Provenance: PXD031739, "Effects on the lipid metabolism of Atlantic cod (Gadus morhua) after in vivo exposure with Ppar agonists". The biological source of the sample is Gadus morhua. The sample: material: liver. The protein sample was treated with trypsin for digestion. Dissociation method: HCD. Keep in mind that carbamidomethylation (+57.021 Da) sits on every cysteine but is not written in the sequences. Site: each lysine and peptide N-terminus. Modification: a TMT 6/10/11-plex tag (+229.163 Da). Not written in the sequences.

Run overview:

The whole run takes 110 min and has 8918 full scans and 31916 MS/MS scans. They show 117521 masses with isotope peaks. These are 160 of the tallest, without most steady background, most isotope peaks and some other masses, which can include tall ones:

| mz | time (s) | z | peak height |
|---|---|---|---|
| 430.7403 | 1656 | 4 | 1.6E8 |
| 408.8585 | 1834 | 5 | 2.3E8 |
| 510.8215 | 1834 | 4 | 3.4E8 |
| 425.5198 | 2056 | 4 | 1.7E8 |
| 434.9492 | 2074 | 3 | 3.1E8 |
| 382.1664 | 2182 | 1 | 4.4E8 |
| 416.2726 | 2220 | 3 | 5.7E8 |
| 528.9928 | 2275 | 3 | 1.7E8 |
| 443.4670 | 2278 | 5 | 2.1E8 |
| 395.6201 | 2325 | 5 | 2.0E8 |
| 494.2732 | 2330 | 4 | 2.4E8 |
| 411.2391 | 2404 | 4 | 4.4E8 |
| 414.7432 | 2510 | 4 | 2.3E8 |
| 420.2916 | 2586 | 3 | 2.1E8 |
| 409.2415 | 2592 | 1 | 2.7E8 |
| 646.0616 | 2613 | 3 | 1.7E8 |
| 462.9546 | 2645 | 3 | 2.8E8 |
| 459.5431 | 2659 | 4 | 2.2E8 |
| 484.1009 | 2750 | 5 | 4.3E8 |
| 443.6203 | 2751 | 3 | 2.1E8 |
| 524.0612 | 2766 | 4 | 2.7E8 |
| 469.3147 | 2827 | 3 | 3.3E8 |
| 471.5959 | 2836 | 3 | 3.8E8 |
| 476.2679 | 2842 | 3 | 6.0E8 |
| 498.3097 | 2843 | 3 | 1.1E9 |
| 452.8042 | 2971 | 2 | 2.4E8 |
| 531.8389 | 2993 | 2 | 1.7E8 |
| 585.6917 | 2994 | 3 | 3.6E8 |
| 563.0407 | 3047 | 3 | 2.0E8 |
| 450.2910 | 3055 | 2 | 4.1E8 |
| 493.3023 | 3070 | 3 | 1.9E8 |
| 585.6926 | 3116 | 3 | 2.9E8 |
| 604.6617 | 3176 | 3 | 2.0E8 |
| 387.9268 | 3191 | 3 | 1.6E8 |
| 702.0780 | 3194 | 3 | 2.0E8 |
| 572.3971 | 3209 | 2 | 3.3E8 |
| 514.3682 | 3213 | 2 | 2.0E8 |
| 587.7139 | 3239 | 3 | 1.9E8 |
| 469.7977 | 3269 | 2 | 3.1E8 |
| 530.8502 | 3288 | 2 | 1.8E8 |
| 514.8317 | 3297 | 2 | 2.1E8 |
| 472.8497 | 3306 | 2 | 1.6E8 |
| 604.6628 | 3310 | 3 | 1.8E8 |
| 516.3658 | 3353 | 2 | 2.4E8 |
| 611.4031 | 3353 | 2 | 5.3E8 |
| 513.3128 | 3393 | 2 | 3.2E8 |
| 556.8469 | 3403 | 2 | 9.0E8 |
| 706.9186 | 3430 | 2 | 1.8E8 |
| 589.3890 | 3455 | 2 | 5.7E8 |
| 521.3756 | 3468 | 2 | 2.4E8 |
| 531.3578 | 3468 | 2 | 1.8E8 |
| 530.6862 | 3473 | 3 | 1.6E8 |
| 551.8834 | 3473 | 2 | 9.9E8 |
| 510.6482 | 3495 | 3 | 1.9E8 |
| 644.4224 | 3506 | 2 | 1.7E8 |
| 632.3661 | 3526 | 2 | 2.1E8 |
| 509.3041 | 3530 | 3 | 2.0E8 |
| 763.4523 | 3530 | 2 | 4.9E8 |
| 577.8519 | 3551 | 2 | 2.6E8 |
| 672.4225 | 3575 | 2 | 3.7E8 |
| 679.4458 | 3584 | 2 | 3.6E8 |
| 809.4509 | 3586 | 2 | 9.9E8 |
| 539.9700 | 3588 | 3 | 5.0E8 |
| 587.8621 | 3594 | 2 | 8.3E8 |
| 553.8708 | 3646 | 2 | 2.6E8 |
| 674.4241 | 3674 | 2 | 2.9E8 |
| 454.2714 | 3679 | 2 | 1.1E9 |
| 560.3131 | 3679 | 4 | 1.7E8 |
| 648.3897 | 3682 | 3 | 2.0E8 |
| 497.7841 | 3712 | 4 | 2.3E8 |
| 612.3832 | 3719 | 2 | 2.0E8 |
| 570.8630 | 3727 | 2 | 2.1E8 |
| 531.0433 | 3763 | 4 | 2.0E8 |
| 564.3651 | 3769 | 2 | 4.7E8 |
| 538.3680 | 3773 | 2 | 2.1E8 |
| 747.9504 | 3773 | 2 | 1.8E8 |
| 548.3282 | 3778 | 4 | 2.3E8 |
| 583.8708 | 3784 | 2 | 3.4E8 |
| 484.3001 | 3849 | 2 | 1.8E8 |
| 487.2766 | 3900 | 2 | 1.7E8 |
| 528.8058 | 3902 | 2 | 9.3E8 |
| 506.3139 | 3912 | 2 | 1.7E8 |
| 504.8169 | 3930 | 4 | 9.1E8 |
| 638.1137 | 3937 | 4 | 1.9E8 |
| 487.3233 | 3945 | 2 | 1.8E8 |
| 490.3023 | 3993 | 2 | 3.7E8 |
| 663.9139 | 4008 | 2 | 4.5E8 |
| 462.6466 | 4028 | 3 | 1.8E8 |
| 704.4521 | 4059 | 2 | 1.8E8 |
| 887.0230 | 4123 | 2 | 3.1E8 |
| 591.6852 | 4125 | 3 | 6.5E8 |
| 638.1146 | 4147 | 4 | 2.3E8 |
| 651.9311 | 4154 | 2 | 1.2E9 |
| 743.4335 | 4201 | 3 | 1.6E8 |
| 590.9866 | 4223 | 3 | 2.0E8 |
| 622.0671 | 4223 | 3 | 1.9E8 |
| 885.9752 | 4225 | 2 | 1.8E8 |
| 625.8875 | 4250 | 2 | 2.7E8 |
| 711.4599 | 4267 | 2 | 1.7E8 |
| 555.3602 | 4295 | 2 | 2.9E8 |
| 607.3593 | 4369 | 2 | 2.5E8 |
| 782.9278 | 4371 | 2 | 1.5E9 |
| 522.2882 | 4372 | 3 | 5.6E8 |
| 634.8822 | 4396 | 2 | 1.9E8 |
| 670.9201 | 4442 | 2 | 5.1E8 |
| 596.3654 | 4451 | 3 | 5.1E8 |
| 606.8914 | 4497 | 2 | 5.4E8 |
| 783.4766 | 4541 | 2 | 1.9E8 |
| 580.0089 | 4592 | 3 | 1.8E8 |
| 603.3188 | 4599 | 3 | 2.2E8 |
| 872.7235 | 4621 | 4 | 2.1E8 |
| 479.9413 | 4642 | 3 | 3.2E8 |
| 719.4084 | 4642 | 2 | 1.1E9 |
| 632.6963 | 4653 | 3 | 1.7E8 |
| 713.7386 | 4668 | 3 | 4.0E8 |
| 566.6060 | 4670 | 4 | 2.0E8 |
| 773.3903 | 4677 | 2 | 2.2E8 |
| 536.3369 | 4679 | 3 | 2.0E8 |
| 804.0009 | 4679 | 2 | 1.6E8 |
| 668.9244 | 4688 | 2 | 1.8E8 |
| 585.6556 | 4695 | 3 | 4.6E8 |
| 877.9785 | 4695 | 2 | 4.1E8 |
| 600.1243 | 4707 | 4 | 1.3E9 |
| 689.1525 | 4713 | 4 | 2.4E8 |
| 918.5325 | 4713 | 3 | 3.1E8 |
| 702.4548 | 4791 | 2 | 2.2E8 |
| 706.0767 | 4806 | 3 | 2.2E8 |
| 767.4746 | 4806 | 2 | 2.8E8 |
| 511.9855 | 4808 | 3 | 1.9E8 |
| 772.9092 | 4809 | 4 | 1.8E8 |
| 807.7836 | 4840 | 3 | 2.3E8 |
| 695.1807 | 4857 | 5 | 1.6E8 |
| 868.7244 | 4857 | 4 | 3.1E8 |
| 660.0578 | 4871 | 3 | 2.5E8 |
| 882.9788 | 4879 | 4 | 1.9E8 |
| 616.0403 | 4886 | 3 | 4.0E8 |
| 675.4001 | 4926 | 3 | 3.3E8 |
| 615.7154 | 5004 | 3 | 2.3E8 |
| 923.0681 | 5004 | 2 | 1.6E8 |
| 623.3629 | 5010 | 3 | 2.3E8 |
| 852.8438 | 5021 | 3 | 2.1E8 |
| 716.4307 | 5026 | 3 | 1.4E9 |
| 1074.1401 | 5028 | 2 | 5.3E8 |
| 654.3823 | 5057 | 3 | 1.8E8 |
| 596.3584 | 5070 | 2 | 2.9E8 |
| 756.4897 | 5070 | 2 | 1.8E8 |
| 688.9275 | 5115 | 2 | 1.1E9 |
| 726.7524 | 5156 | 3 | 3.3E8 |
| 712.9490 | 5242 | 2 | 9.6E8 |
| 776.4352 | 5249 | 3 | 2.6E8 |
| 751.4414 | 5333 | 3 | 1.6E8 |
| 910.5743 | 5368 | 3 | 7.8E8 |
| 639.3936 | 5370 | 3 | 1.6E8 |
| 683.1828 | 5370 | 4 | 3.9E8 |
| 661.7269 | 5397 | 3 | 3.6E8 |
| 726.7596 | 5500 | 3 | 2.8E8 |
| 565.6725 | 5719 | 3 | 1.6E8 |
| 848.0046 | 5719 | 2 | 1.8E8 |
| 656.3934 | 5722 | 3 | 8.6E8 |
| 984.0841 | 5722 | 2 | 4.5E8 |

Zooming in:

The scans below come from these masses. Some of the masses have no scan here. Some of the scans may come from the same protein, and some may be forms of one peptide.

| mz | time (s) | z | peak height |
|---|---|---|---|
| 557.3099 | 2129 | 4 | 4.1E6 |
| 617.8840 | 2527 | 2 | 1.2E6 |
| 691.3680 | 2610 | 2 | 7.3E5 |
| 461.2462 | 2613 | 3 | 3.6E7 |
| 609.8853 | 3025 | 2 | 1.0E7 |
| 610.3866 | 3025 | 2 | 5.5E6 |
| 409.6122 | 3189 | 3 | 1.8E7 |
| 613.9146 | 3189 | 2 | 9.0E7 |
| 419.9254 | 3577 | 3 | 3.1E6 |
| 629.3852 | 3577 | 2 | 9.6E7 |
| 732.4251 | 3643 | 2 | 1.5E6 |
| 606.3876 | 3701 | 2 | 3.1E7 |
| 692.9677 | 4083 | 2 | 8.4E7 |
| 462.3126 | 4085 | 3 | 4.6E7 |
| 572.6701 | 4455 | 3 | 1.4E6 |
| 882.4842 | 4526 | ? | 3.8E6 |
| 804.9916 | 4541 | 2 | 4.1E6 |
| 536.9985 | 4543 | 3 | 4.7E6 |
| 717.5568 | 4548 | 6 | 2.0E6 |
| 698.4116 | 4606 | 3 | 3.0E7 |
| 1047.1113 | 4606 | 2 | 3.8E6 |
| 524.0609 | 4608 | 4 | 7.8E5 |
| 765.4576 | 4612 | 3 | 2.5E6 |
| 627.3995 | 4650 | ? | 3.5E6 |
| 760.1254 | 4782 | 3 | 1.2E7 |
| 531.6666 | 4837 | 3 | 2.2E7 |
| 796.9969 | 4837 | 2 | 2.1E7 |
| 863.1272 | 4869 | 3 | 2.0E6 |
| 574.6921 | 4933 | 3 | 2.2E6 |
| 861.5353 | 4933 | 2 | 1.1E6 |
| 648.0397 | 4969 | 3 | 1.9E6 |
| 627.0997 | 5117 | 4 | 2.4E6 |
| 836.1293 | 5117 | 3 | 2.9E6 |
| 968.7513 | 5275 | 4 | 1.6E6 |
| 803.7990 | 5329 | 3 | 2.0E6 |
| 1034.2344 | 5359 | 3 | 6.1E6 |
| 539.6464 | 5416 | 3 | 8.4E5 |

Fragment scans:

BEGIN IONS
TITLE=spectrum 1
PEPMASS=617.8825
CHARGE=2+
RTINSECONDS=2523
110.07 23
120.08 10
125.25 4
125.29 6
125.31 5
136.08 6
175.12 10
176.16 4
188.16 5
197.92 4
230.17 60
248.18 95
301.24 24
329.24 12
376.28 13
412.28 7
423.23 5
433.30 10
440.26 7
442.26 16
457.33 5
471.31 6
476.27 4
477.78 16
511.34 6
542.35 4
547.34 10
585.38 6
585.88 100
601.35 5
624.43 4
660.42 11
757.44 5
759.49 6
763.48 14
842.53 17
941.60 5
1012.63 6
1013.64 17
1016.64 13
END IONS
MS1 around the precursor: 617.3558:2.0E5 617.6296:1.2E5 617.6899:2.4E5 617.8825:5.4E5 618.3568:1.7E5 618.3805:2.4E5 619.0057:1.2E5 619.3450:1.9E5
Labelled peaks: 376.28 y1 +K, 433.30 y2 +G, 547.34 y3 +N, 660.42 y4 +L, 759.49 y5 +V, 329.24 b1 +V, 476.27 b2 +M(+15.99), 842.53 y6-CH4SO, 412.28 b2-CH4SO, 511.34 b3-CH4SO, 624.43 b4-CH4SO, 301.24 a1, 585.88 precursor-CH4SO++, 230.17 whole tag
Matches:
1. VM(+15.99)VLNGK (almost certain, 99%)
Source protein: Uncharacterized protein (A0A8C5CL23)

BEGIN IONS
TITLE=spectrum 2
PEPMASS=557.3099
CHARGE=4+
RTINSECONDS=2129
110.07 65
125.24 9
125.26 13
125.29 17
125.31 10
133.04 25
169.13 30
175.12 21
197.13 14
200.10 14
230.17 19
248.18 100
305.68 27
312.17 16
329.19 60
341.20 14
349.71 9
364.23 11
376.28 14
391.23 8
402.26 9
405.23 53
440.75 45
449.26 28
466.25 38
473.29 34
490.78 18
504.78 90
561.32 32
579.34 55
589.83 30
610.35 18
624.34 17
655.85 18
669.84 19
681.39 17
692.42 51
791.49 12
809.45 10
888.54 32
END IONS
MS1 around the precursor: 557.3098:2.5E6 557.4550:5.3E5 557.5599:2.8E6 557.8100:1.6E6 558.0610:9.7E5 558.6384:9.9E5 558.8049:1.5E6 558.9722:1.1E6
Labelled peaks: 175.12 y1 +R, 329.19 y3 +PG, 466.25 y4 +H, 579.34 y5 +I, 692.42 y6 +I, 791.49 y7 +V, 888.54 y8 +P, 402.26 b2 +AT, 473.29 b3 +A, 610.35 b4 +H, 305.68 b4++, 681.39 b5 +A, 341.20 b5++, 809.45 b6 +Q, 405.23 b6++, 440.75 b7++ +A, 504.78 b8++ +Q, 561.32 b9++ +L, 589.83 b10++ +G, 669.84 b11++ +C, 312.17 y3-NH3, 169.13 internal PV-CO, 197.13 internal PV, 200.10 internal AQ, 364.23 internal IIH, 110.07 Imm-H, 133.04 Imm-C(cam), 230.17 whole tag
Matches:
1. ATAHAQAQLGCPVIIHPGR (almost certain, 99%)
Source protein: N-acetyltaurine hydrolase (pter, A0A8C5C8Q1)

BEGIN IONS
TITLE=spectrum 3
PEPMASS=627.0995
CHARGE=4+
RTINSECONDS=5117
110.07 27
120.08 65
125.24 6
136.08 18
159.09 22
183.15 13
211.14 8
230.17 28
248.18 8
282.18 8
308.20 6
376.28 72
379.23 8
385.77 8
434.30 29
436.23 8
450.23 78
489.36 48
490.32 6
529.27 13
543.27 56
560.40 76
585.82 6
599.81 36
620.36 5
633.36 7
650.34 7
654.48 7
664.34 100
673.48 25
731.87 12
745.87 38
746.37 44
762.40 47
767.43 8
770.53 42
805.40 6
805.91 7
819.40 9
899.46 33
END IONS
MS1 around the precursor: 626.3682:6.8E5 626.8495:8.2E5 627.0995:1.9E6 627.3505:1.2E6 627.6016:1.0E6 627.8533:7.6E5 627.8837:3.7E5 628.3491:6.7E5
Labelled peaks: 376.28 y1 +K, 489.36 y2 +I, 560.40 y3 +A, 673.48 y4 +L, 770.53 y5 +P, 385.77 y5++, 434.30 y6++ +P, 633.36 b4, 762.40 b5 +E, 899.46 b6 +H, 450.23 b6++, 543.27 b7++ +W, 599.81 b8++ +L, 664.34 b9++ +E, 745.87 b10++ +Y, 819.40 b11++ +F, 183.15 internal PL-CO, 211.14 internal PL, 282.18 internal PLA, 308.20 internal PPL, 379.23 internal PPLA, 110.07 Imm-H, 120.08 Imm-F, 136.08 Imm-Y, 159.09 Imm-W, 230.17 whole tag, 746.37 b10++ isotope
Matches:
1. FANAEHWLEYFPPLAIK picked at isotope +1 (almost certain, 99%)
Source protein: leucine--tRNA ligase (LARS1, A0A8C5BJX6)

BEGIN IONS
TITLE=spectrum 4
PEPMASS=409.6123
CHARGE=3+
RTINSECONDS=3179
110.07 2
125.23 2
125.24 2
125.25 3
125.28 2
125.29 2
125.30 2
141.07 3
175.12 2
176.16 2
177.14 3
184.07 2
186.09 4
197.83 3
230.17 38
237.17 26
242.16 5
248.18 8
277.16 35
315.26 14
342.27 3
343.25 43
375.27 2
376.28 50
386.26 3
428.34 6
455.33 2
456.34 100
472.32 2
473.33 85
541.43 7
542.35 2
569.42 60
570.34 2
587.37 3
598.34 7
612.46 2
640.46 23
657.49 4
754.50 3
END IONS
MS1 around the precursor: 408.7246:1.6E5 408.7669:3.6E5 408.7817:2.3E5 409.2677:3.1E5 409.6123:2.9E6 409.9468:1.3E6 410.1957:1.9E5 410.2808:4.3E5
Labelled peaks: 376.28 y1 +K, 473.33 y2 +P, 237.17 y2++, 587.37 y3 +N, 343.25 b1 +I, 456.34 b2 +L, 569.42 b3 +I, 640.46 b4 +A, 754.50 b5 +N, 570.34 y3-NH3, 315.26 a1, 428.34 a2, 541.43 a3, 612.46 a4, 186.09 internal AN, 230.17 whole tag
Matches:
1. ILIANPK (almost certain, 99%)
Source protein: N-acetyltaurine hydrolase (pter, A0A8C5C8Q1)

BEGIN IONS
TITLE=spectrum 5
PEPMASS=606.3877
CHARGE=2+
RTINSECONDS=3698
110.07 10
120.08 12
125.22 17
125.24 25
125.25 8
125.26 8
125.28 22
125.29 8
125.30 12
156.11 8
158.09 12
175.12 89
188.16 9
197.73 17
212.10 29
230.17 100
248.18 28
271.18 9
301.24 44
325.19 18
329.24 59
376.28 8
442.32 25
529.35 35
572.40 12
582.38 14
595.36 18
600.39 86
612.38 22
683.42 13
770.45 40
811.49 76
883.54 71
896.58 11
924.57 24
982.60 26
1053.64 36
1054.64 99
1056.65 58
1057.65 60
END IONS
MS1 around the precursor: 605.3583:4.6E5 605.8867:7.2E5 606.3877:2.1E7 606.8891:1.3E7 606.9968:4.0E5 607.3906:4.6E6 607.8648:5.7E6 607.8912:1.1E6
Labelled peaks: 175.12 y1 +R, 612.38 y5, 683.42 y6 +A, 770.45 y7 +S, 883.54 y8 +L, 329.24 b1 +V, 442.32 b2 +L, 529.35 b3 +S, 600.39 b4 +A, 811.49 b6 +PN, 924.57 b7 +L, 158.09 y1-NH3, 271.18 y2-NH3, 595.36 y5-NH3, 582.38 b4-H2O, 301.24 a1, 572.40 a4, 896.58 a7, 212.10 internal PN, 325.19 internal PNL, 230.17 whole tag
Matches:
1. VLSAPNLLR (almost certain, 99%)
Source protein: Uncharacterized protein (A0A8C5CL23)

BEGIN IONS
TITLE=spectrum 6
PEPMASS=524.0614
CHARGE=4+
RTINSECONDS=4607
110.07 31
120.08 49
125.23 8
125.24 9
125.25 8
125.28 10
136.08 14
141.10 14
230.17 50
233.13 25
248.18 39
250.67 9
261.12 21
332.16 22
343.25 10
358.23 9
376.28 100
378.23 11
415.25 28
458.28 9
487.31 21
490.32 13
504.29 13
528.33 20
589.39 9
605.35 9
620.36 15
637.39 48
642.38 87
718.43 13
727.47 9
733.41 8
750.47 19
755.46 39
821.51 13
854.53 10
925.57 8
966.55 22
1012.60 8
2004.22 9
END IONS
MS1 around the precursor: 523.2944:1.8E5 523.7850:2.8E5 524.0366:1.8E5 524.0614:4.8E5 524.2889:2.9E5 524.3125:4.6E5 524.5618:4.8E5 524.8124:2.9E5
Labelled peaks: 376.28 y1 +K, 637.39 y3 +NF, 750.47 y4 +I, 821.51 y5 +A, 358.23 b1 +Q, 415.25 b2 +G, 528.33 b3 +I, 642.38 b4 +N, 755.46 b5 +I, 854.53 b6 +V, 925.57 b7 +A, 1012.60 b8 +S, 727.47 a5, 233.13 internal PY-CO, 261.12 internal PY, 332.16 internal PYA, 120.08 Imm-F, 136.08 Imm-Y, 230.17 whole tag
Matches:
1. QGINIVASPYAINFK (almost certain, 98%)
Source protein: Uncharacterized protein (A0A8C5CL23)

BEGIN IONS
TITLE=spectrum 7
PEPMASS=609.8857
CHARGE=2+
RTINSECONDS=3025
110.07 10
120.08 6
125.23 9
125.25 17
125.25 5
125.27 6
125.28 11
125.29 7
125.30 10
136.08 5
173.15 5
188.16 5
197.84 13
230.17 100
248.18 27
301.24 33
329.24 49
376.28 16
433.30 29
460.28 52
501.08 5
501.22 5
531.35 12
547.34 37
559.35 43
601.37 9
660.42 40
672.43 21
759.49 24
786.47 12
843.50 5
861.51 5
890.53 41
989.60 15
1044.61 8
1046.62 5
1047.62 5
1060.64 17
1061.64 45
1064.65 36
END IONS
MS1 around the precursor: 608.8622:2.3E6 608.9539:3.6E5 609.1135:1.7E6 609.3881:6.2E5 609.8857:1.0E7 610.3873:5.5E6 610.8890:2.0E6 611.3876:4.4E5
Against scan 1, this peptide measures about 15.99 Da lighter. Shared peaks include that scan's b1, y1, y2, y3, y4 and y5. Shifted by that mass: scan 1's b2 to 460.28.
Labelled peaks: 376.28 y1 +K, 433.30 y2 +G, 547.34 y3 +N, 660.42 y4 +L, 759.49 y5 +V, 890.53 y6 +M, 329.24 b1 +V, 460.28 b2 +M, 559.35 b3 +V, 672.43 b4 +L, 786.47 b5 +N, 843.50 b6 +G, 301.24 a1, 531.35 a3, 601.37 precursor-NH3++, 230.17 whole tag
Matches:
1. VMVLNGK (almost certain, 99%)
Source protein: Uncharacterized protein (A0A8C5CL23)

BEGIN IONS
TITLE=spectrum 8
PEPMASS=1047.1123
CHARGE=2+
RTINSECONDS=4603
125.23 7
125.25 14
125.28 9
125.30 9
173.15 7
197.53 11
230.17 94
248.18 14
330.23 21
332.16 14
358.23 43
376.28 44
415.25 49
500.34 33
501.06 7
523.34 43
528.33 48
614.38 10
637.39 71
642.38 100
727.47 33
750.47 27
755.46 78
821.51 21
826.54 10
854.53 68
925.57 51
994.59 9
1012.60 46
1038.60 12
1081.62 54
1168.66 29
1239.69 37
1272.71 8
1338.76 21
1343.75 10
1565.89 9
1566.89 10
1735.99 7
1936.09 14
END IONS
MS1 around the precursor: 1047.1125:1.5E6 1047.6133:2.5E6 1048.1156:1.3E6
Same neutral mass as scan 6, at another charge and at about the same time. The peaks in common include that scan's b5, b6, b7, b8, y1, y3, y4 and y5.
Labelled peaks: 376.28 y1 +K, 523.34 y2 +F, 637.39 y3 +N, 750.47 y4 +I, 821.51 y5 +A, 1081.62 y7 +PY, 1168.66 y8 +S, 1239.69 y9 +A, 1338.76 y10 +V, 1565.89 y12 +NI, 1735.99 y14 +GI, 358.23 b1 +Q, 415.25 b2 +G, 528.33 b3 +I, 642.38 b4 +N, 755.46 b5 +I, 854.53 b6 +V, 925.57 b7 +A, 1012.60 b8 +S, 1272.71 b10 +PY, 1343.75 b11 +A, 994.59 b8-H2O, 330.23 a1, 500.34 a3, 614.38 a4, 727.47 a5, 826.54 a6, 1038.60 precursor-NH3++, 332.16 internal PYA, 230.17 whole tag, 1566.89 y12 isotope
Matches:
1. QGINIVASPYAINFK (almost certain, 99%)
Source protein: Uncharacterized protein (A0A8C5CL23)

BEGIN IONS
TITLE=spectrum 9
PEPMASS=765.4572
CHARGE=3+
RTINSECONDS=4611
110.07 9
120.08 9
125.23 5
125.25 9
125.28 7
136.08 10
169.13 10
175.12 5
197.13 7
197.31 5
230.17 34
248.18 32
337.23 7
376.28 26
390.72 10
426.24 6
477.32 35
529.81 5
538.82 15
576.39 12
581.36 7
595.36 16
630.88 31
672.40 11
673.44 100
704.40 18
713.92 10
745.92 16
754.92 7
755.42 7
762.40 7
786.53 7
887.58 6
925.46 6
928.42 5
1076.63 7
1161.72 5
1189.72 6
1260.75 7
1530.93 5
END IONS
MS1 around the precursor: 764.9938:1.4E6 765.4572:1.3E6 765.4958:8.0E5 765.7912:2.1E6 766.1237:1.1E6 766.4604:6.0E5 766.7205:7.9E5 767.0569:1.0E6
Labelled peaks: 376.28 y1 +K, 477.32 y2 +T, 576.39 y3 +V, 673.44 y4 +P, 337.23 y4++, 786.53 y5 +L, 887.58 y6 +T, 1076.63 b7, 538.82 b7++, 1189.72 b8 +I, 595.36 b8++, 1260.75 b9 +A, 630.88 b9++, 704.40 b10++ +M(+15.99), 754.92 b11++ +T, 529.81 b7-H2O++, 745.92 b11-H2O++, 1161.72 a8, 169.13 internal PV-CO, 197.13 internal PV, 120.08 Imm-F, 230.17 whole tag, 755.42 b11++ isotope
Matches:
1. FRVELTTIAM(+15.99)TLPVTK (almost certain, 99%)
Source protein: Uncharacterized protein (A0A8C5CL23)

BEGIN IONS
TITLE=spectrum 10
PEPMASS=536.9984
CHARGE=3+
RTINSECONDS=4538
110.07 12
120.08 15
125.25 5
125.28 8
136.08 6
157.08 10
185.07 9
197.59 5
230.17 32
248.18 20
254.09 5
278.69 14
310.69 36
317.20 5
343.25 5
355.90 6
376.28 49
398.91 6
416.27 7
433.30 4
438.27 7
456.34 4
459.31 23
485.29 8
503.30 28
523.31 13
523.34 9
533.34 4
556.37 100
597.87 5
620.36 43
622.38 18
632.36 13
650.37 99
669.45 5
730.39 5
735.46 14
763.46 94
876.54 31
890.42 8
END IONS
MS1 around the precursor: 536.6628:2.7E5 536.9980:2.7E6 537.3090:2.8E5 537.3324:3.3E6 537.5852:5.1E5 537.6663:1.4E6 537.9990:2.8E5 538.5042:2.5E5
Labelled peaks: 376.28 y1 +K, 523.31 y2 +M(+15.99), 620.36 y3 +P, 310.69 y3++, 317.20 b1 +S, 416.27 b2 +V, 503.30 b3 +S, 650.37 b4 +F, 763.46 b5 +I, 876.54 b6 +I, 459.31 y2-CH4SO, 556.37 y3-CH4SO, 278.69 y3-CH4SO++, 669.45 y4-CH4SO, 485.29 b3-H2O, 632.36 b4-H2O, 622.38 a4, 735.46 a5, 120.08 Imm-F, 230.17 whole tag
Matches:
1. SVSFIIIPM(+15.99)K (almost certain, 99%)
Source protein: Uncharacterized protein (A0A8C5CL23)

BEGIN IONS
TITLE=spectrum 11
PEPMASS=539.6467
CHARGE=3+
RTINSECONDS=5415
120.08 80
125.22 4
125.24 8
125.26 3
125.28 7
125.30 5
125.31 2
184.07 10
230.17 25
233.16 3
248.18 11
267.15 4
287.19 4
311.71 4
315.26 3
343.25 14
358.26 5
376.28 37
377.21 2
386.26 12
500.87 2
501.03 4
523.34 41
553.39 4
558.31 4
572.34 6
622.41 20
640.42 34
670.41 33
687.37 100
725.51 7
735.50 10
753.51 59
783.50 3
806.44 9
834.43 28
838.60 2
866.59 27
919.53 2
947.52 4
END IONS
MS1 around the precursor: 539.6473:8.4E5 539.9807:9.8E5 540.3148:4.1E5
Labelled peaks: 376.28 y1 +K, 523.34 y2 +F, 670.41 y3 +F, 783.50 y4 +I, 287.19 b1 +G, 386.26 b2 +V, 572.34 b3 +W, 687.37 b4 +D, 834.43 b5 +F, 947.52 b6 +I, 358.26 a2, 806.44 a5, 919.53 a6, 120.08 Imm-F, 230.17 whole tag
Matches:
1. GVWDFIFFK (almost certain, 99%)
Source protein: leucine--tRNA ligase (LARS1, A0A8C5BJX6)

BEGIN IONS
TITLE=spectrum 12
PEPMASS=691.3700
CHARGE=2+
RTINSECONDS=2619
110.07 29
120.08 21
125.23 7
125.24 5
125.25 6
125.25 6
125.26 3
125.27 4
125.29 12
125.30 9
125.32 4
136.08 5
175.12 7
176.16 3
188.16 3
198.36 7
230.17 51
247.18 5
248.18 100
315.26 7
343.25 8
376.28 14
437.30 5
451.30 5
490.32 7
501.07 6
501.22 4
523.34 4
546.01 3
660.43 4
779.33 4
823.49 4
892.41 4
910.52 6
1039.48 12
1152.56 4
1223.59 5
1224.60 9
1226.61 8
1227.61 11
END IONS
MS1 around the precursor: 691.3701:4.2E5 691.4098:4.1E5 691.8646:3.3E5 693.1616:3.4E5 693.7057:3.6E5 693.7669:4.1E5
Labelled peaks: 175.12 y1 +R, 779.33 y6, 892.41 y7 +L, 1039.48 y8 +F, 343.25 b1 +I, 490.32 b2 +F, 660.43 b4 +LG, 823.49 b5 +Y, 910.52 b6 +S, 315.26 a1, 110.07 Imm-H, 120.08 Imm-F, 136.08 Imm-Y, 230.17 whole tag
Matches:
1. IFLGYSHCR (highly likely, 90%)
Source protein: Uncharacterized protein (A0A8C5CL23)

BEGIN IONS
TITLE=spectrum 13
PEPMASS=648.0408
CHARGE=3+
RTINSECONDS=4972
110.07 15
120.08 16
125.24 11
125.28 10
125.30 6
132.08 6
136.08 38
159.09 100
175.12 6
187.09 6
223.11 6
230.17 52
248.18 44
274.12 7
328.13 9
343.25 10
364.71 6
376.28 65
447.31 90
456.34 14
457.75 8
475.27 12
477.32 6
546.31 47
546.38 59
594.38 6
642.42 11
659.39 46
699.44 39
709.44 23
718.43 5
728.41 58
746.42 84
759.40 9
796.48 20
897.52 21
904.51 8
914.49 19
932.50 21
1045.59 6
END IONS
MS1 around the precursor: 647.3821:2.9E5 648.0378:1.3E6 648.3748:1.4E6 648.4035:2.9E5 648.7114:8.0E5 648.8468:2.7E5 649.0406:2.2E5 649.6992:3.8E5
Labelled peaks: 376.28 y1 +K, 447.31 y2 +A, 546.38 y3 +V, 709.44 y4 +Y, 796.48 y5 +S, 897.52 y6 +T, 475.27 b3 +SSA, 546.31 b4 +A, 659.39 b5 +L, 746.42 b6 +S, 932.50 b7 +W, 1045.59 b8 +L, 728.41 b6-H2O, 914.49 b7-H2O, 718.43 a6, 904.51 a7, 274.12 internal SW, 136.08 Imm-Y, 159.09 Imm-W, 230.17 whole tag
Matches:
1. SSAALSWLTSYVAK (almost certain, 99%)
Source protein: Uncharacterized protein (A0A8C5CL23)

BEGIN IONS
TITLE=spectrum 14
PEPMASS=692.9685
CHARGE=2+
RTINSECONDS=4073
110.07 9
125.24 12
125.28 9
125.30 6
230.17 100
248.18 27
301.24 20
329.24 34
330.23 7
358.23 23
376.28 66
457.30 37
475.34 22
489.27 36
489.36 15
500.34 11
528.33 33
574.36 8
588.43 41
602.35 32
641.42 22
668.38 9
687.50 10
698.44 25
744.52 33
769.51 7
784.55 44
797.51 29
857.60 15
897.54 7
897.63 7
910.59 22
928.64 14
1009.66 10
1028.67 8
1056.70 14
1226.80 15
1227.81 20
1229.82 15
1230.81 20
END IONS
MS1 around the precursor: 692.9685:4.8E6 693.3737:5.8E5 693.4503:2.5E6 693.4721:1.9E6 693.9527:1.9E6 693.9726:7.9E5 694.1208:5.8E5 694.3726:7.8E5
Labelled peaks: 376.28 y1 +K, 475.34 y2 +V, 588.43 y3 +L, 687.50 y4 +V, 744.52 y5 +G, 857.60 y6 +L, 928.64 y7 +A, 1056.70 y8 +Q, 329.24 b1 +V, 457.30 b2 +Q, 528.33 b3 +A, 641.42 b4 +L, 698.44 b5 +G, 797.51 b6 +V, 910.59 b7 +L, 1009.66 b8 +V, 301.24 a1, 500.34 a3, 769.51 a6, 230.17 whole tag
Matches:
1. VQALGVLVK (almost certain, 99%)
Source protein: N-acetyltaurine hydrolase (pter, A0A8C5C8Q1)

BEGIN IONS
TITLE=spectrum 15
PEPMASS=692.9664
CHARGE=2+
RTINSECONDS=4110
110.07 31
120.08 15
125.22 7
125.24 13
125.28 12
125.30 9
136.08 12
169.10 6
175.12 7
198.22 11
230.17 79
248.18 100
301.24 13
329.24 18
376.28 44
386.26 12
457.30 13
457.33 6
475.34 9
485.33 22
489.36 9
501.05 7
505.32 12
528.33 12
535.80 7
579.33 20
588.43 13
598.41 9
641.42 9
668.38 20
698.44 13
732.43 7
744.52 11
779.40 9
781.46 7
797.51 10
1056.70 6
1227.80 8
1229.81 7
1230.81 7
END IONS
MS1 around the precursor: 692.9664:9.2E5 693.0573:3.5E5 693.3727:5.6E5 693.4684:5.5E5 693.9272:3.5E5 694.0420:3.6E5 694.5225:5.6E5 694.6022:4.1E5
Same precursor as scan 14. Shared peaks include scan 14's b4, b5, b6, y1, y2, y3, y5 and y8.
Labelled peaks: 376.28 y1 +K, 475.34 y2 +V, 588.43 y3 +L, 744.52 y5 +GV, 1056.70 y8 +QAL, 329.24 b1 +V, 457.30 b2 +Q, 528.33 b3 +A, 641.42 b4 +L, 698.44 b5 +G, 797.51 b6 +V, 457.33 y2-H2O, 301.24 a1, 230.17 whole tag
Matches:
1. VQALGVLVK (almost certain, 99%)
Source protein: N-acetyltaurine hydrolase (pter, A0A8C5C8Q1)

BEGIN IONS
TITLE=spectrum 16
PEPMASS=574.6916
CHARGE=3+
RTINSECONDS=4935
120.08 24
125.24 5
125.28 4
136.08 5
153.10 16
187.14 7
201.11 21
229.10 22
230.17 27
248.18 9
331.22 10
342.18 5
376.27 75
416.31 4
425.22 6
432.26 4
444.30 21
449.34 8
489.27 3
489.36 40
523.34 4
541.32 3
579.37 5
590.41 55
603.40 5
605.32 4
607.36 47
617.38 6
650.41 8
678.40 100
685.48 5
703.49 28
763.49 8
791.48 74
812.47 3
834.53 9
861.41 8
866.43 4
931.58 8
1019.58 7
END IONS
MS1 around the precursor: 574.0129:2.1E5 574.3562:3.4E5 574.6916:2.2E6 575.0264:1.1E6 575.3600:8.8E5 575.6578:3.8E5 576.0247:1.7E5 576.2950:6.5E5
Labelled peaks: 376.27 y1 +K, 489.36 y2 +I, 590.41 y3 +T, 703.49 y4 +L, 834.53 y5 +M, 931.58 y6 +P, 331.22 b1 +T, 444.30 b2 +I, 607.36 b3 +Y, 678.40 b4 +A, 791.48 b5 +L, 1019.58 b7 +PM, 685.48 y4-H2O, 416.31 a2, 579.37 a3, 650.41 a4, 763.49 a5, 201.11 internal PM-CO, 229.10 internal PM, 342.18 internal LPM, 136.08 Imm-Y, 230.17 whole tag
Matches:
1. TIYALPMLTIK (almost certain, 99%)
Source protein: leucine--tRNA ligase (LARS1, A0A8C5BJX6)

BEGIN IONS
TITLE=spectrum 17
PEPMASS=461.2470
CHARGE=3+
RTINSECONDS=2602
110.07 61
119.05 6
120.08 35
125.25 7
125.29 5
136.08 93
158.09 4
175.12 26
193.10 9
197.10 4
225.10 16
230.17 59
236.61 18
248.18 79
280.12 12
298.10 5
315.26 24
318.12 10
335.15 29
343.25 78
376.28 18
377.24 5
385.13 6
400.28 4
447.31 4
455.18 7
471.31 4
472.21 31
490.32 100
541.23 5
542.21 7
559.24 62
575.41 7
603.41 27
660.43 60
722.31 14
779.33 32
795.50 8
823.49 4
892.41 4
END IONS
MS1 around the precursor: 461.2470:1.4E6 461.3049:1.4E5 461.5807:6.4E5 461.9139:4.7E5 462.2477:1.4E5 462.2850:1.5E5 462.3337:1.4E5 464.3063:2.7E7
The same neutral mass as scan 12, in a different charge state and at about the same time. Shared peaks include scan 12's b1, b2, b4, b5, y1, y6 and y7.
Labelled peaks: 175.12 y1 +R, 335.15 y2 +C, 472.21 y3 +H, 236.61 y3++, 559.24 y4 +S, 280.12 y4++, 722.31 y5 +Y, 779.33 y6 +G, 892.41 y7 +L, 343.25 b1 +I, 490.32 b2 +F, 603.41 b3 +L, 660.43 b4 +G, 823.49 b5 +Y, 158.09 y1-NH3, 318.12 y2-NH3, 455.18 y3-NH3, 541.23 y4-H2O, 542.21 y4-NH3, 315.26 a1, 575.41 a3, 795.50 a5, 197.10 internal SH-CO, 225.10 internal SH, 298.10 internal HC, 385.13 internal SHC, 110.07 Imm-H, 120.08 Imm-F, 136.08 Imm-Y, 230.17 whole tag
Matches:
1. IFLGYSHCR (almost certain, 99%)
Source protein: Uncharacterized protein (A0A8C5CL23)

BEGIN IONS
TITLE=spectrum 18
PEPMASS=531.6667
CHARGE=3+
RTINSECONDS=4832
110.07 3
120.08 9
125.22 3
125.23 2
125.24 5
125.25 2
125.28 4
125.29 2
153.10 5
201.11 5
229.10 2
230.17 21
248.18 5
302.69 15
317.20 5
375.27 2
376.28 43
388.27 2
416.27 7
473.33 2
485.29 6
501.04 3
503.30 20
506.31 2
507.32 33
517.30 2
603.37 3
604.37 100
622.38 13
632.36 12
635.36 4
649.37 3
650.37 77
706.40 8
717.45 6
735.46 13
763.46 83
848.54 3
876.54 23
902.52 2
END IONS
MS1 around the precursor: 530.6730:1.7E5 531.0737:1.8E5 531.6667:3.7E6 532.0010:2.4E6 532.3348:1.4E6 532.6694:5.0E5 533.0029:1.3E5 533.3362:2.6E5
Against scan 10, this peptide measures about 16.00 Da lighter. The peaks in common include that scan's b1, b2, b3, b4, b5, b6 and y1. Moved by the same mass, divided by the ion's charge: scan 10's y2 to 507.32, y3 to 604.37, y3++ to 302.69.
Labelled peaks: 376.28 y1 +K, 507.32 y2 +M, 604.37 y3 +P, 302.69 y3++, 717.45 y4 +I, 317.20 b1 +S, 416.27 b2 +V, 503.30 b3 +S, 650.37 b4 +F, 763.46 b5 +I, 876.54 b6 +I, 485.29 b3-H2O, 632.36 b4-H2O, 388.27 a2, 622.38 a4, 735.46 a5, 848.54 a6, 201.11 internal PM-CO, 229.10 internal PM, 120.08 Imm-F, 230.17 whole tag
Matches:
1. SVSFIIIPMK (almost certain, 99%)
Source protein: Uncharacterized protein (A0A8C5CL23)

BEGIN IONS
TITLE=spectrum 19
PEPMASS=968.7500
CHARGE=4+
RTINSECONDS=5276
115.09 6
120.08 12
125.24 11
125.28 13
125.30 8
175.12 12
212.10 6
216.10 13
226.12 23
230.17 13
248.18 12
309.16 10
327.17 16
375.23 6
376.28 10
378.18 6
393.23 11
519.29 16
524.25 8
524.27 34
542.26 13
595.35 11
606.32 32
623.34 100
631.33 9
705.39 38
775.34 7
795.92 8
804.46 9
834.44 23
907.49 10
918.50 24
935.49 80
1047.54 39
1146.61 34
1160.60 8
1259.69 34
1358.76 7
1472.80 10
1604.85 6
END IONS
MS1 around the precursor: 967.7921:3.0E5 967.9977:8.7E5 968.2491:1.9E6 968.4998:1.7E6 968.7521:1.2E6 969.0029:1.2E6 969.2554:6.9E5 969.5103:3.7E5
Labelled peaks: 175.12 y1 +R, 375.23 y3 +SL, 519.29 y5 +GS, 606.32 y6 +S, 705.39 y7 +V, 804.46 y8 +V, 918.50 y9 +N, 1047.54 y10 +E, 1146.61 y11 +V, 1259.69 y12 +L, 1358.76 y13 +V, 1472.80 y14 +N, 393.23 b1 +Y, 524.27 b2 +M, 623.34 b3 +V, 834.44 b5 +PN, 935.49 b6 +T, 1160.60 b8 +PQ, 595.35 a3, 907.49 a6, 212.10 internal PN, 216.10 internal NT, 226.12 internal PQ, 309.16 internal TPQ-H2O, 327.17 internal TPQ, 542.26 internal PQTSQ, 120.08 Imm-F, 230.17 whole tag
Matches:
1. YMVPNTPQTSQIFVTGGSQMNVLVENVVSGSSLR picked at isotope +3 (more likely than not, 80%)
2. YMVPNTPQTSQ(+0.98)IFVTGGSQMNVLVENVVSGSSLR picked at isotope +2 (less likely, 10%)
3. YMVPNTPQTSQIFVTGGSQ(+0.98)MNVLVENVVSGSSLR picked at isotope +2 (less likely, 5%)
Source protein: Uncharacterized protein (A0A8C5CL23)

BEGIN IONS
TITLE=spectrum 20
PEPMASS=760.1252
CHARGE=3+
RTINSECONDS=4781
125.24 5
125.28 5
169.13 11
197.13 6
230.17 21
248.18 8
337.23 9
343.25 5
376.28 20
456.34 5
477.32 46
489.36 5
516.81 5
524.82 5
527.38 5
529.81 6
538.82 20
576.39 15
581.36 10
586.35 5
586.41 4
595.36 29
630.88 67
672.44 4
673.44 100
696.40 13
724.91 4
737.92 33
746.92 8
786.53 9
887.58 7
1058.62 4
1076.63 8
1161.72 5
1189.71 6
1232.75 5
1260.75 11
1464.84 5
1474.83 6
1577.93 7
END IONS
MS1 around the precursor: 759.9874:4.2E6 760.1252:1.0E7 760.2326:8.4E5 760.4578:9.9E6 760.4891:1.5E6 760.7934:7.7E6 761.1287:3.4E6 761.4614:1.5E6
Against scan 9, this peptide measures about 16.00 Da lighter. The peaks in common include that scan's b9++, y1, y2, y3, y4, y4++, y5 and y6. Moved by the same mass, divided by the ion's charge: that scan's b10++ to 696.40, b11++ to 746.92.
Labelled peaks: 376.28 y1 +K, 477.32 y2 +T, 576.39 y3 +V, 673.44 y4 +P, 337.23 y4++, 786.53 y5 +L, 887.58 y6 +T, 1076.63 b7, 538.82 b7++, 1189.71 b8 +I, 595.36 b8++, 1260.75 b9 +A, 630.88 b9++, 696.40 b10++ +M, 746.92 b11++ +T, 1058.62 b7-H2O, 529.81 b7-H2O++, 586.35 b8-H2O++, 1474.83 b11-H2O, 737.92 b11-H2O++, 1161.72 a8, 1232.75 a9, 169.13 internal PV-CO, 197.13 internal PV, 230.17 whole tag
Matches:
1. FRVELTTIAMTLPVTK (almost certain, 99%)
Source protein: Uncharacterized protein (A0A8C5CL23)

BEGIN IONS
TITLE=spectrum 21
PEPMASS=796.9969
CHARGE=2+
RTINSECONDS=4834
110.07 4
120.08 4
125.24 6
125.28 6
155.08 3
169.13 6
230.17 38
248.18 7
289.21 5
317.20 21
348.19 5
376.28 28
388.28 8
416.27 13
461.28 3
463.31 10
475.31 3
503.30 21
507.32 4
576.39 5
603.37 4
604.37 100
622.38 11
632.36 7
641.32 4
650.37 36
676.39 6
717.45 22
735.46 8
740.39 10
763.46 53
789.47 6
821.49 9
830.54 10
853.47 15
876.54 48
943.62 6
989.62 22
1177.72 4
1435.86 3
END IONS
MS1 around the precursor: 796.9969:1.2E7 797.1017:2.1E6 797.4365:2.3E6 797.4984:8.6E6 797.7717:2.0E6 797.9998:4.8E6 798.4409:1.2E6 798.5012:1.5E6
The same neutral mass as scan 18, in a different charge state and at about the same time. Shared peaks include scan 18's b3, b4, b5, b6, y1, y2, y3 and y4.
Labelled peaks: 376.28 y1 +K, 507.32 y2 +M, 604.37 y3 +P, 717.45 y4 +I, 830.54 y5 +I, 943.62 y6 +I, 1177.72 y8 +SF, 317.20 b1 +S, 416.27 b2 +V, 503.30 b3 +S, 650.37 b4 +F, 763.46 b5 +I, 876.54 b6 +I, 989.62 b7 +I, 632.36 b4-H2O, 289.21 a1, 388.28 a2, 475.31 a3, 622.38 a4, 735.46 a5, 348.19 internal SFI, 461.28 internal SFII, 120.08 Imm-F, 230.17 whole tag
Matches:
1. SVSFIIIPMK (almost certain, 99%)
Source protein: Uncharacterized protein (A0A8C5CL23)

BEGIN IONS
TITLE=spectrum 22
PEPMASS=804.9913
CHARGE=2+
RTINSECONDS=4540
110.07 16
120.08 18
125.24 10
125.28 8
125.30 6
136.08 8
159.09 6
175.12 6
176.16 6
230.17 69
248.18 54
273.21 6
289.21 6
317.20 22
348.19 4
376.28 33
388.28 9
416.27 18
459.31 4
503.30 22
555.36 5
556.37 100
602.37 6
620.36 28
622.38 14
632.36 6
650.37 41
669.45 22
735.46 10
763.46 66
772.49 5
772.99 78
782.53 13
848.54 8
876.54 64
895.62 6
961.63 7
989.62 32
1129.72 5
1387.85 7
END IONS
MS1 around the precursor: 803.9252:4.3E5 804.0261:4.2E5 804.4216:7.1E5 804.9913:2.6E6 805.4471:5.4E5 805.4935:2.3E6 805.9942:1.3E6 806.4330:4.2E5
Same neutral mass as scan 10, in a different charge state and at about the same time. The peaks in common include scan 10's b1, b2, b3, b4, b5, b6, y1 and y3.
Labelled peaks: 376.28 y1 +K, 620.36 y3 +PM(+15.99), 317.20 b1 +S, 416.27 b2 +V, 503.30 b3 +S, 650.37 b4 +F, 763.46 b5 +I, 876.54 b6 +I, 989.62 b7 +I, 459.31 y2-CH4SO, 556.37 y3-CH4SO, 669.45 y4-CH4SO, 782.53 y5-CH4SO, 895.62 y6-CH4SO, 1129.72 y8-CH4SO, 632.36 b4-H2O, 289.21 a1, 388.28 a2, 622.38 a4, 735.46 a5, 848.54 a6, 961.63 a7, 772.99 precursor-CH4SO++, 348.19 internal SFI, 120.08 Imm-F, 230.17 whole tag
Matches:
1. SVSFIIIPM(+15.99)K (almost certain, 99%)
Source protein: Uncharacterized protein (A0A8C5CL23)

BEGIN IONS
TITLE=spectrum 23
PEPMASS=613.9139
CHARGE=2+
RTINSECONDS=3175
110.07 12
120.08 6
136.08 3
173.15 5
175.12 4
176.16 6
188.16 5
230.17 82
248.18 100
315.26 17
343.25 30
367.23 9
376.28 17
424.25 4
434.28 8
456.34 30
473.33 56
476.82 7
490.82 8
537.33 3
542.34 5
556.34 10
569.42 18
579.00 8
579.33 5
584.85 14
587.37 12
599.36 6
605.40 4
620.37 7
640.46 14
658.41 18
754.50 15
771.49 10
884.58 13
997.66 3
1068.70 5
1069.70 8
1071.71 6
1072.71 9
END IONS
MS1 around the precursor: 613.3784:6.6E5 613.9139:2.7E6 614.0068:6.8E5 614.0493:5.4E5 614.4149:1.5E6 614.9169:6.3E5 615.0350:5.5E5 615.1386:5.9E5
The same neutral mass as scan 4, in a different charge state and at about the same time. Recurring here: scan 4's b1, b2, b3, b4, b5, y1, y2 and y3.
Labelled peaks: 376.28 y1 +K, 473.33 y2 +P, 587.37 y3 +N, 658.41 y4 +A, 771.49 y5 +I, 884.58 y6 +L, 343.25 b1 +I, 456.34 b2 +L, 569.42 b3 +I, 640.46 b4 +A, 754.50 b5 +N, 434.28 y6-NH3++, 315.26 a1, 605.40 precursor-NH3++, 230.17 whole tag
Matches:
1. ILIANPK (almost certain, 99%)
Source protein: N-acetyltaurine hydrolase (pter, A0A8C5C8Q1)

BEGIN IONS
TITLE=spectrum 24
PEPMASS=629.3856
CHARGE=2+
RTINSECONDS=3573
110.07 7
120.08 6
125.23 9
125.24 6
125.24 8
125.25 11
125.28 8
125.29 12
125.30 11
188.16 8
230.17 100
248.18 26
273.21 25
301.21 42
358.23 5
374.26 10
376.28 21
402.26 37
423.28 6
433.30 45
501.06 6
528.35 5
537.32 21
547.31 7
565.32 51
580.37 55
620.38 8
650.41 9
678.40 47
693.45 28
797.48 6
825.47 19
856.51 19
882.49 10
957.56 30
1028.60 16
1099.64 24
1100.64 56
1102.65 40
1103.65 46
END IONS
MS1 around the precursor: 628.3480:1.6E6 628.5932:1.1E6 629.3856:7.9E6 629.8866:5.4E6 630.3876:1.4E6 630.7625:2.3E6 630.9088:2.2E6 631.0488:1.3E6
Labelled peaks: 376.28 y1 +K, 433.30 y2 +G, 580.37 y3 +F, 693.45 y4 +L, 856.51 y5 +Y, 957.56 y6 +T, 301.21 b1 +A, 402.26 b2 +T, 565.32 b3 +Y, 678.40 b4 +L, 825.47 b5 +F, 882.49 b6 +G, 547.31 b3-H2O, 273.21 a1, 374.26 a2, 537.32 a3, 650.41 a4, 797.48 a5, 620.38 precursor-H2O++, 120.08 Imm-F, 230.17 whole tag
Matches:
1. ATYLFGK (almost certain, 99%)
Source protein: Uncharacterized protein (A0A8C5CL23)

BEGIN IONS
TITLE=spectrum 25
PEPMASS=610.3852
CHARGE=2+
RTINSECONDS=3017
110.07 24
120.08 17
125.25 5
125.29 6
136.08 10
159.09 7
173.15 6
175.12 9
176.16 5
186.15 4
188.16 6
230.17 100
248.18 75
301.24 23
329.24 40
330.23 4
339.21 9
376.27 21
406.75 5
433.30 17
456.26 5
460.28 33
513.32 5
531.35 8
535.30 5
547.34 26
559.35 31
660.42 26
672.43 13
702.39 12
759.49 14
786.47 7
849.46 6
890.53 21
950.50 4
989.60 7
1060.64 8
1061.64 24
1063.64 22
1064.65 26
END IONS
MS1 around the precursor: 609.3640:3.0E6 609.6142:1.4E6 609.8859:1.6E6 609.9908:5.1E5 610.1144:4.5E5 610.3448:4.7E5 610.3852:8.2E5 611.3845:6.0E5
Labelled peaks: 376.27 y1 +K, 433.30 y2 +G, 547.34 y3 +N, 660.42 y4 +L, 759.49 y5 +V, 890.53 y6 +M, 329.24 b1 +V, 460.28 b2 +M, 559.35 b3 +V, 672.43 b4 +L, 786.47 b5 +N, 301.24 a1, 531.35 a3, 230.17 whole tag
Matches:
1. VMVLNGK picked at isotope +1 (almost certain, 99%)
Source protein: Uncharacterized protein (A0A8C5CL23)

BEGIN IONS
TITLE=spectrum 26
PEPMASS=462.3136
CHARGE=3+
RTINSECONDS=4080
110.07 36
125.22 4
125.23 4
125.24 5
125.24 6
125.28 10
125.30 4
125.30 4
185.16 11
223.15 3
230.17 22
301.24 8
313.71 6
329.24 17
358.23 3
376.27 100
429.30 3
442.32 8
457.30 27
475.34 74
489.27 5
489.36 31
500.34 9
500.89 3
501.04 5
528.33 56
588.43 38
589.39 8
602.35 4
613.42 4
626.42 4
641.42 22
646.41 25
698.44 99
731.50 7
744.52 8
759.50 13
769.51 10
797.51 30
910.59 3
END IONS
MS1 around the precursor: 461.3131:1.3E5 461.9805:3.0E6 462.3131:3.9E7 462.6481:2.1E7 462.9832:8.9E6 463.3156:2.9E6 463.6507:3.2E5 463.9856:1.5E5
Same neutral mass as scan 15, in a different charge state. Recurring here: that scan's b3, b4, b5, b6, y1, y2, y3 and y5.
Labelled peaks: 376.27 y1 +K, 475.34 y2 +V, 588.43 y3 +L, 744.52 y5 +GV, 429.30 y6++ +L, 329.24 b1 +V, 457.30 b2 +Q, 528.33 b3 +A, 641.42 b4 +L, 698.44 b5 +G, 797.51 b6 +V, 910.59 b7 +L, 301.24 a1, 500.34 a3, 613.42 a4, 769.51 a6, 230.17 whole tag
Matches:
1. VQALGVLVK (almost certain, 99%)
Source protein: N-acetyltaurine hydrolase (pter, A0A8C5C8Q1)

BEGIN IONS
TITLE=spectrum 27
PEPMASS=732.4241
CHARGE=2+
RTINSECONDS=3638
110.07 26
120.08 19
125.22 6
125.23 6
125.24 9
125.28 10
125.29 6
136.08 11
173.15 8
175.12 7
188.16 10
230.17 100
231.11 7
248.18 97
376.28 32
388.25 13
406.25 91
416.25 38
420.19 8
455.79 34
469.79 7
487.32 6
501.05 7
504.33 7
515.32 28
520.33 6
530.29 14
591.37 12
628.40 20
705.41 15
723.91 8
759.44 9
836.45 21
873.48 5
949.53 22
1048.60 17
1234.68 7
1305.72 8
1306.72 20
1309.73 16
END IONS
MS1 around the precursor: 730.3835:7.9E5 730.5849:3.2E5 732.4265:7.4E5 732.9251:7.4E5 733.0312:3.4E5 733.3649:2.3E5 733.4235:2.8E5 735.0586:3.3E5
Labelled peaks: 376.28 y1 +K, 504.33 y2 +Q, 591.37 y3 +S, 705.41 y4 +N, 836.45 y5 +M, 949.53 y6 +I, 1048.60 y7 +V, 416.25 b1 +W, 515.32 b2 +V, 628.40 b3 +I, 759.44 b4 +M, 873.48 b5 +N, 388.25 a1, 487.32 a2, 723.91 precursor-NH3++, 230.17 whole tag
Matches:
1. WVIMNSQK (almost certain, 99%)
Source protein: Uncharacterized protein (A0A8C5CL23)

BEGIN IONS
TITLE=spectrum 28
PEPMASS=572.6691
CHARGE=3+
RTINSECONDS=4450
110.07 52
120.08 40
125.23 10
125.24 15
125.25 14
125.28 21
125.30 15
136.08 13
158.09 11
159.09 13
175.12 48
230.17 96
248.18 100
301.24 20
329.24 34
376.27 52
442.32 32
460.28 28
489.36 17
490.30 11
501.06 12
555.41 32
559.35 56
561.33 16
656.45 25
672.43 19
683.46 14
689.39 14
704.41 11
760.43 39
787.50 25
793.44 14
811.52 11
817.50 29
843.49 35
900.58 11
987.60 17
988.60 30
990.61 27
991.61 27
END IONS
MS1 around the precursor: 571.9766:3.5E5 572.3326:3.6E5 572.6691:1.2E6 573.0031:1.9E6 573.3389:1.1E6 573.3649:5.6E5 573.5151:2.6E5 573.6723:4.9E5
Labelled peaks: 175.12 y1 +R, 490.30 y4 +TLT, 561.33 y5 +A, 689.39 y6 +Q, 760.43 y7 +A, 329.24 b1 +V, 460.28 b2 +M, 559.35 b3 +V, 672.43 b4 +I, 843.49 b6 +NG, 158.09 y1-NH3, 301.24 a1, 230.17 whole tag
Matches:
1. VMVINGIAQATLTR (highly likely, 90%)
Source protein: a variant or close relative of Uncharacterized protein (A0A8C5CL23)
Likely interfering peptide: VLLTMIAR (2+, m/z 573.37): 442.32 b2, 555.41 b3, 656.45 b4, 704.41 y6, 787.50 b5, 817.50 y7, 900.58 b6

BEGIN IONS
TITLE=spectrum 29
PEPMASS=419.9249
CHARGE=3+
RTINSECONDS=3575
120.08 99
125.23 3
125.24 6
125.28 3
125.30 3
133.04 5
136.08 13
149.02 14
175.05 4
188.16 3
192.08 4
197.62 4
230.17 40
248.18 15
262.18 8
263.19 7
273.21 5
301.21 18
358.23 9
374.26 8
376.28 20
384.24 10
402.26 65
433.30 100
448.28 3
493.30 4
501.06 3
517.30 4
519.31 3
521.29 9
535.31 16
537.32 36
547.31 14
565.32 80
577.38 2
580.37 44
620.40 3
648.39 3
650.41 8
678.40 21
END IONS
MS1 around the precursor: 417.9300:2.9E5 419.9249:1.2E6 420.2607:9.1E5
The same neutral mass as scan 24, in a different charge state and at about the same time. Shared peaks include scan 24's b1, b2, b3, b4, y1, y2 and y3.
Labelled peaks: 376.28 y1 +K, 433.30 y2 +G, 580.37 y3 +F, 301.21 b1 +A, 402.26 b2 +T, 565.32 b3 +Y, 678.40 b4 +L, 384.24 b2-H2O, 547.31 b3-H2O, 273.21 a1, 374.26 a2, 537.32 a3, 650.41 a4, 120.08 Imm-F, 136.08 Imm-Y, 230.17 whole tag
Matches:
1. ATYLFGK (almost certain, 99%)
Source protein: Uncharacterized protein (A0A8C5CL23)

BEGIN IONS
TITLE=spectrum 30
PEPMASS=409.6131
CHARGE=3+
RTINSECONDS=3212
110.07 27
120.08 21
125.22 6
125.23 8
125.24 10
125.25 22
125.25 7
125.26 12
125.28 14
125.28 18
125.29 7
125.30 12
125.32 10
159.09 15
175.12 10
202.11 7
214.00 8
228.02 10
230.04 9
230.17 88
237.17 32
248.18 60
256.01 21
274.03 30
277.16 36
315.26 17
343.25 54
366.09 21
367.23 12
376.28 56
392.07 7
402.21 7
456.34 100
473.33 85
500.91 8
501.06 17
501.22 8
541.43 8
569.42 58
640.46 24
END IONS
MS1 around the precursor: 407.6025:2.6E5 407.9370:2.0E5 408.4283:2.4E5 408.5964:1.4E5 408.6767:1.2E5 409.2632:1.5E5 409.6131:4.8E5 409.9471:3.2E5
Same precursor as scan 4. The peaks in common include scan 4's b1, b2, b3, b4, y1, y2 and y2++.
Labelled peaks: 376.28 y1 +K, 473.33 y2 +P, 237.17 y2++, 343.25 b1 +I, 456.34 b2 +L, 569.42 b3 +I, 640.46 b4 +A, 315.26 a1, 541.43 a3, 230.17 whole tag
Matches:
1. ILIANPK (almost certain, 98%)
Source protein: N-acetyltaurine hydrolase (pter, A0A8C5C8Q1)

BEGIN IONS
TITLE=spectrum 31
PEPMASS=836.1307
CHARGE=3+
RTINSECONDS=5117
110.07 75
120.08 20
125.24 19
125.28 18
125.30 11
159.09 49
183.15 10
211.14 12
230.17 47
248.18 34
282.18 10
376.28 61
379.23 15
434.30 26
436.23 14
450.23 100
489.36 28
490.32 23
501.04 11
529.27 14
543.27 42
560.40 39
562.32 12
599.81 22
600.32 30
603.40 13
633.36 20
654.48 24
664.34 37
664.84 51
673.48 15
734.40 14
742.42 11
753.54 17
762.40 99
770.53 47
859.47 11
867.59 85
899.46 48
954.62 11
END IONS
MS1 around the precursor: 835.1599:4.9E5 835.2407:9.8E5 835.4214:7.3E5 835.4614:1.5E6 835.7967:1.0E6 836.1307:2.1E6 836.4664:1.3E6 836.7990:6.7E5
Labelled peaks: 376.28 y1 +K, 489.36 y2 +I, 560.40 y3 +A, 673.48 y4 +L, 770.53 y5 +P, 867.59 y6 +P, 434.30 y6++, 562.32 b3 +FAN, 633.36 b4 +A, 762.40 b5 +E, 899.46 b6 +H, 450.23 b6++, 543.27 b7++ +W, 599.81 b8++ +L, 664.34 b9++ +E, 734.40 a5, 183.15 internal PL-CO, 211.14 internal PL, 282.18 internal PLA, 379.23 internal PPLA, 110.07 Imm-H, 120.08 Imm-F, 159.09 Imm-W, 230.17 whole tag, 600.32 b8++ isotope, 664.84 b9++ isotope
Matches:
1. FANAEHWLEYFPPLAIK picked at isotope +2 (almost certain, 99%)
Source protein: leucine--tRNA ligase (LARS1, A0A8C5BJX6)

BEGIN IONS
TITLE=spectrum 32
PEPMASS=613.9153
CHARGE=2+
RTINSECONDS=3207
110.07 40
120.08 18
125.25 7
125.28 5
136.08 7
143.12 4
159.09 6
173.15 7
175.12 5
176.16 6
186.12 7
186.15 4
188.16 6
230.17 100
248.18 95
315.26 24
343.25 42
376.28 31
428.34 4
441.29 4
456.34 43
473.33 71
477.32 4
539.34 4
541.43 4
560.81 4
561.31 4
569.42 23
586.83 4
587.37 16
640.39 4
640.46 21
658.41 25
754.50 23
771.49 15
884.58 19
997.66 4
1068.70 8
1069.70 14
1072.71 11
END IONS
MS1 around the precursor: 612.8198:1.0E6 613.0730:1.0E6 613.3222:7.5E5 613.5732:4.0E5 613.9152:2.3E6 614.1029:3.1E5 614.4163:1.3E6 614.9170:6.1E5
The same neutral mass as scan 4, in a different charge state and at about the same time. The peaks in common include scan 4's b1, b2, b3, b4, b5, y1, y2 and y3.
Labelled peaks: 376.28 y1 +K, 473.33 y2 +P, 587.37 y3 +N, 658.41 y4 +A, 771.49 y5 +I, 884.58 y6 +L, 343.25 b1 +I, 456.34 b2 +L, 569.42 b3 +I, 640.46 b4 +A, 754.50 b5 +N, 315.26 a1, 428.34 a2, 541.43 a3, 230.17 whole tag
Matches:
1. ILIANPK (almost certain, 99%)
Source protein: N-acetyltaurine hydrolase (pter, A0A8C5C8Q1)

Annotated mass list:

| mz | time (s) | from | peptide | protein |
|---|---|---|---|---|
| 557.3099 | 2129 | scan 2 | ATAHAQAQLGCPVIIHPGR | pter |
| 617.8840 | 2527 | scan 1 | VM(+15.99)VLNGK | Uncharacterized protein (A0A8C5CL23) |
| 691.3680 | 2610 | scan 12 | IFLGYSHCR | Uncharacterized protein (A0A8C5CL23) |
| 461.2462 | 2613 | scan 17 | IFLGYSHCR | Uncharacterized protein (A0A8C5CL23) |
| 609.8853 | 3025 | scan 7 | VMVLNGK | Uncharacterized protein (A0A8C5CL23) |
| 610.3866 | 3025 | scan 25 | VMVLNGK picked at isotope +1 | Uncharacterized protein (A0A8C5CL23) |
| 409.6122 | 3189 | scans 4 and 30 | ILIANPK | pter |
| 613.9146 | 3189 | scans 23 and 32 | ILIANPK | pter |
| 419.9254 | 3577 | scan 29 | ATYLFGK | Uncharacterized protein (A0A8C5CL23) |
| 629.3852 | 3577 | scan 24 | ATYLFGK | Uncharacterized protein (A0A8C5CL23) |
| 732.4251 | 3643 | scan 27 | WVIMNSQK | Uncharacterized protein (A0A8C5CL23) |
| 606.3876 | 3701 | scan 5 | VLSAPNLLR | Uncharacterized protein (A0A8C5CL23) |
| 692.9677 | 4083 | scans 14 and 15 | VQALGVLVK | pter |
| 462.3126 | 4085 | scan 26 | VQALGVLVK | pter |
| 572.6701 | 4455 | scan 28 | VMVINGIAQATLTR | a variant or close relative of Uncharacterized protein (A0A8C5CL23) |
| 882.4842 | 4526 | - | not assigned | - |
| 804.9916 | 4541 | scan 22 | SVSFIIIPM(+15.99)K | Uncharacterized protein (A0A8C5CL23) |
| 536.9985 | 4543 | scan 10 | SVSFIIIPM(+15.99)K | Uncharacterized protein (A0A8C5CL23) |
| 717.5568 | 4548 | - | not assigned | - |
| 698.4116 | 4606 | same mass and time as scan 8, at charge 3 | QGINIVASPYAINFK | Uncharacterized protein (A0A8C5CL23) |
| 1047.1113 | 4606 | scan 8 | QGINIVASPYAINFK | Uncharacterized protein (A0A8C5CL23) |
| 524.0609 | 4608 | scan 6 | QGINIVASPYAINFK | Uncharacterized protein (A0A8C5CL23) |
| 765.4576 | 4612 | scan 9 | FRVELTTIAM(+15.99)TLPVTK | Uncharacterized protein (A0A8C5CL23) |
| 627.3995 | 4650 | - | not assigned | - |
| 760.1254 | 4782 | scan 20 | FRVELTTIAMTLPVTK | Uncharacterized protein (A0A8C5CL23) |
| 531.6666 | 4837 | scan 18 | SVSFIIIPMK | Uncharacterized protein (A0A8C5CL23) |
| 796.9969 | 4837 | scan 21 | SVSFIIIPMK | Uncharacterized protein (A0A8C5CL23) |
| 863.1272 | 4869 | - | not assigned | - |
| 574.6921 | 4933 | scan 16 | TIYALPMLTIK | LARS1 |
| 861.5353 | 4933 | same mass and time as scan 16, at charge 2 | TIYALPMLTIK | LARS1 |
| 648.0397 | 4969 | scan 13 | SSAALSWLTSYVAK | Uncharacterized protein (A0A8C5CL23) |
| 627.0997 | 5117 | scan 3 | FANAEHWLEYFPPLAIK picked at isotope +1 | LARS1 |
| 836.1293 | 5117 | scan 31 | FANAEHWLEYFPPLAIK picked at isotope +2 | LARS1 |
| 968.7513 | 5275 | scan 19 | YMVPNTPQTSQIFVTGGSQMNVLVENVVSGSSLR picked at isotope +3 (uncertain) | Uncharacterized protein (A0A8C5CL23) |
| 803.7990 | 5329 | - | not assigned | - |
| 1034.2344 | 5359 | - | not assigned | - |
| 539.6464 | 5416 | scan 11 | GVWDFIFFK | LARS1 |

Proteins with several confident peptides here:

- Scans 1, 5, 6, 7, 8, 9, 10, 12, 13, 17, 18, 19, 20, 21, 22, 24, 25, 27, 28 and 29: 11 peptides of Uncharacterized protein (A0A8C5CL23) or of its close relatives.
- Scans 2, 4, 14, 15, 23, 26, 30 and 32: 3 peptides of N-acetyltaurine hydrolase (pter, A0A8C5C8Q1). These scans cover residues 184-202, 276-284 and 335-341 of its 347 residues.
- Scans 3, 11, 16 and 31: 3 peptides of leucine--tRNA ligase (LARS1, A0A8C5BJX6). These scans cover residues 187-203, 381-391 and 643-651 of its 1186 residues.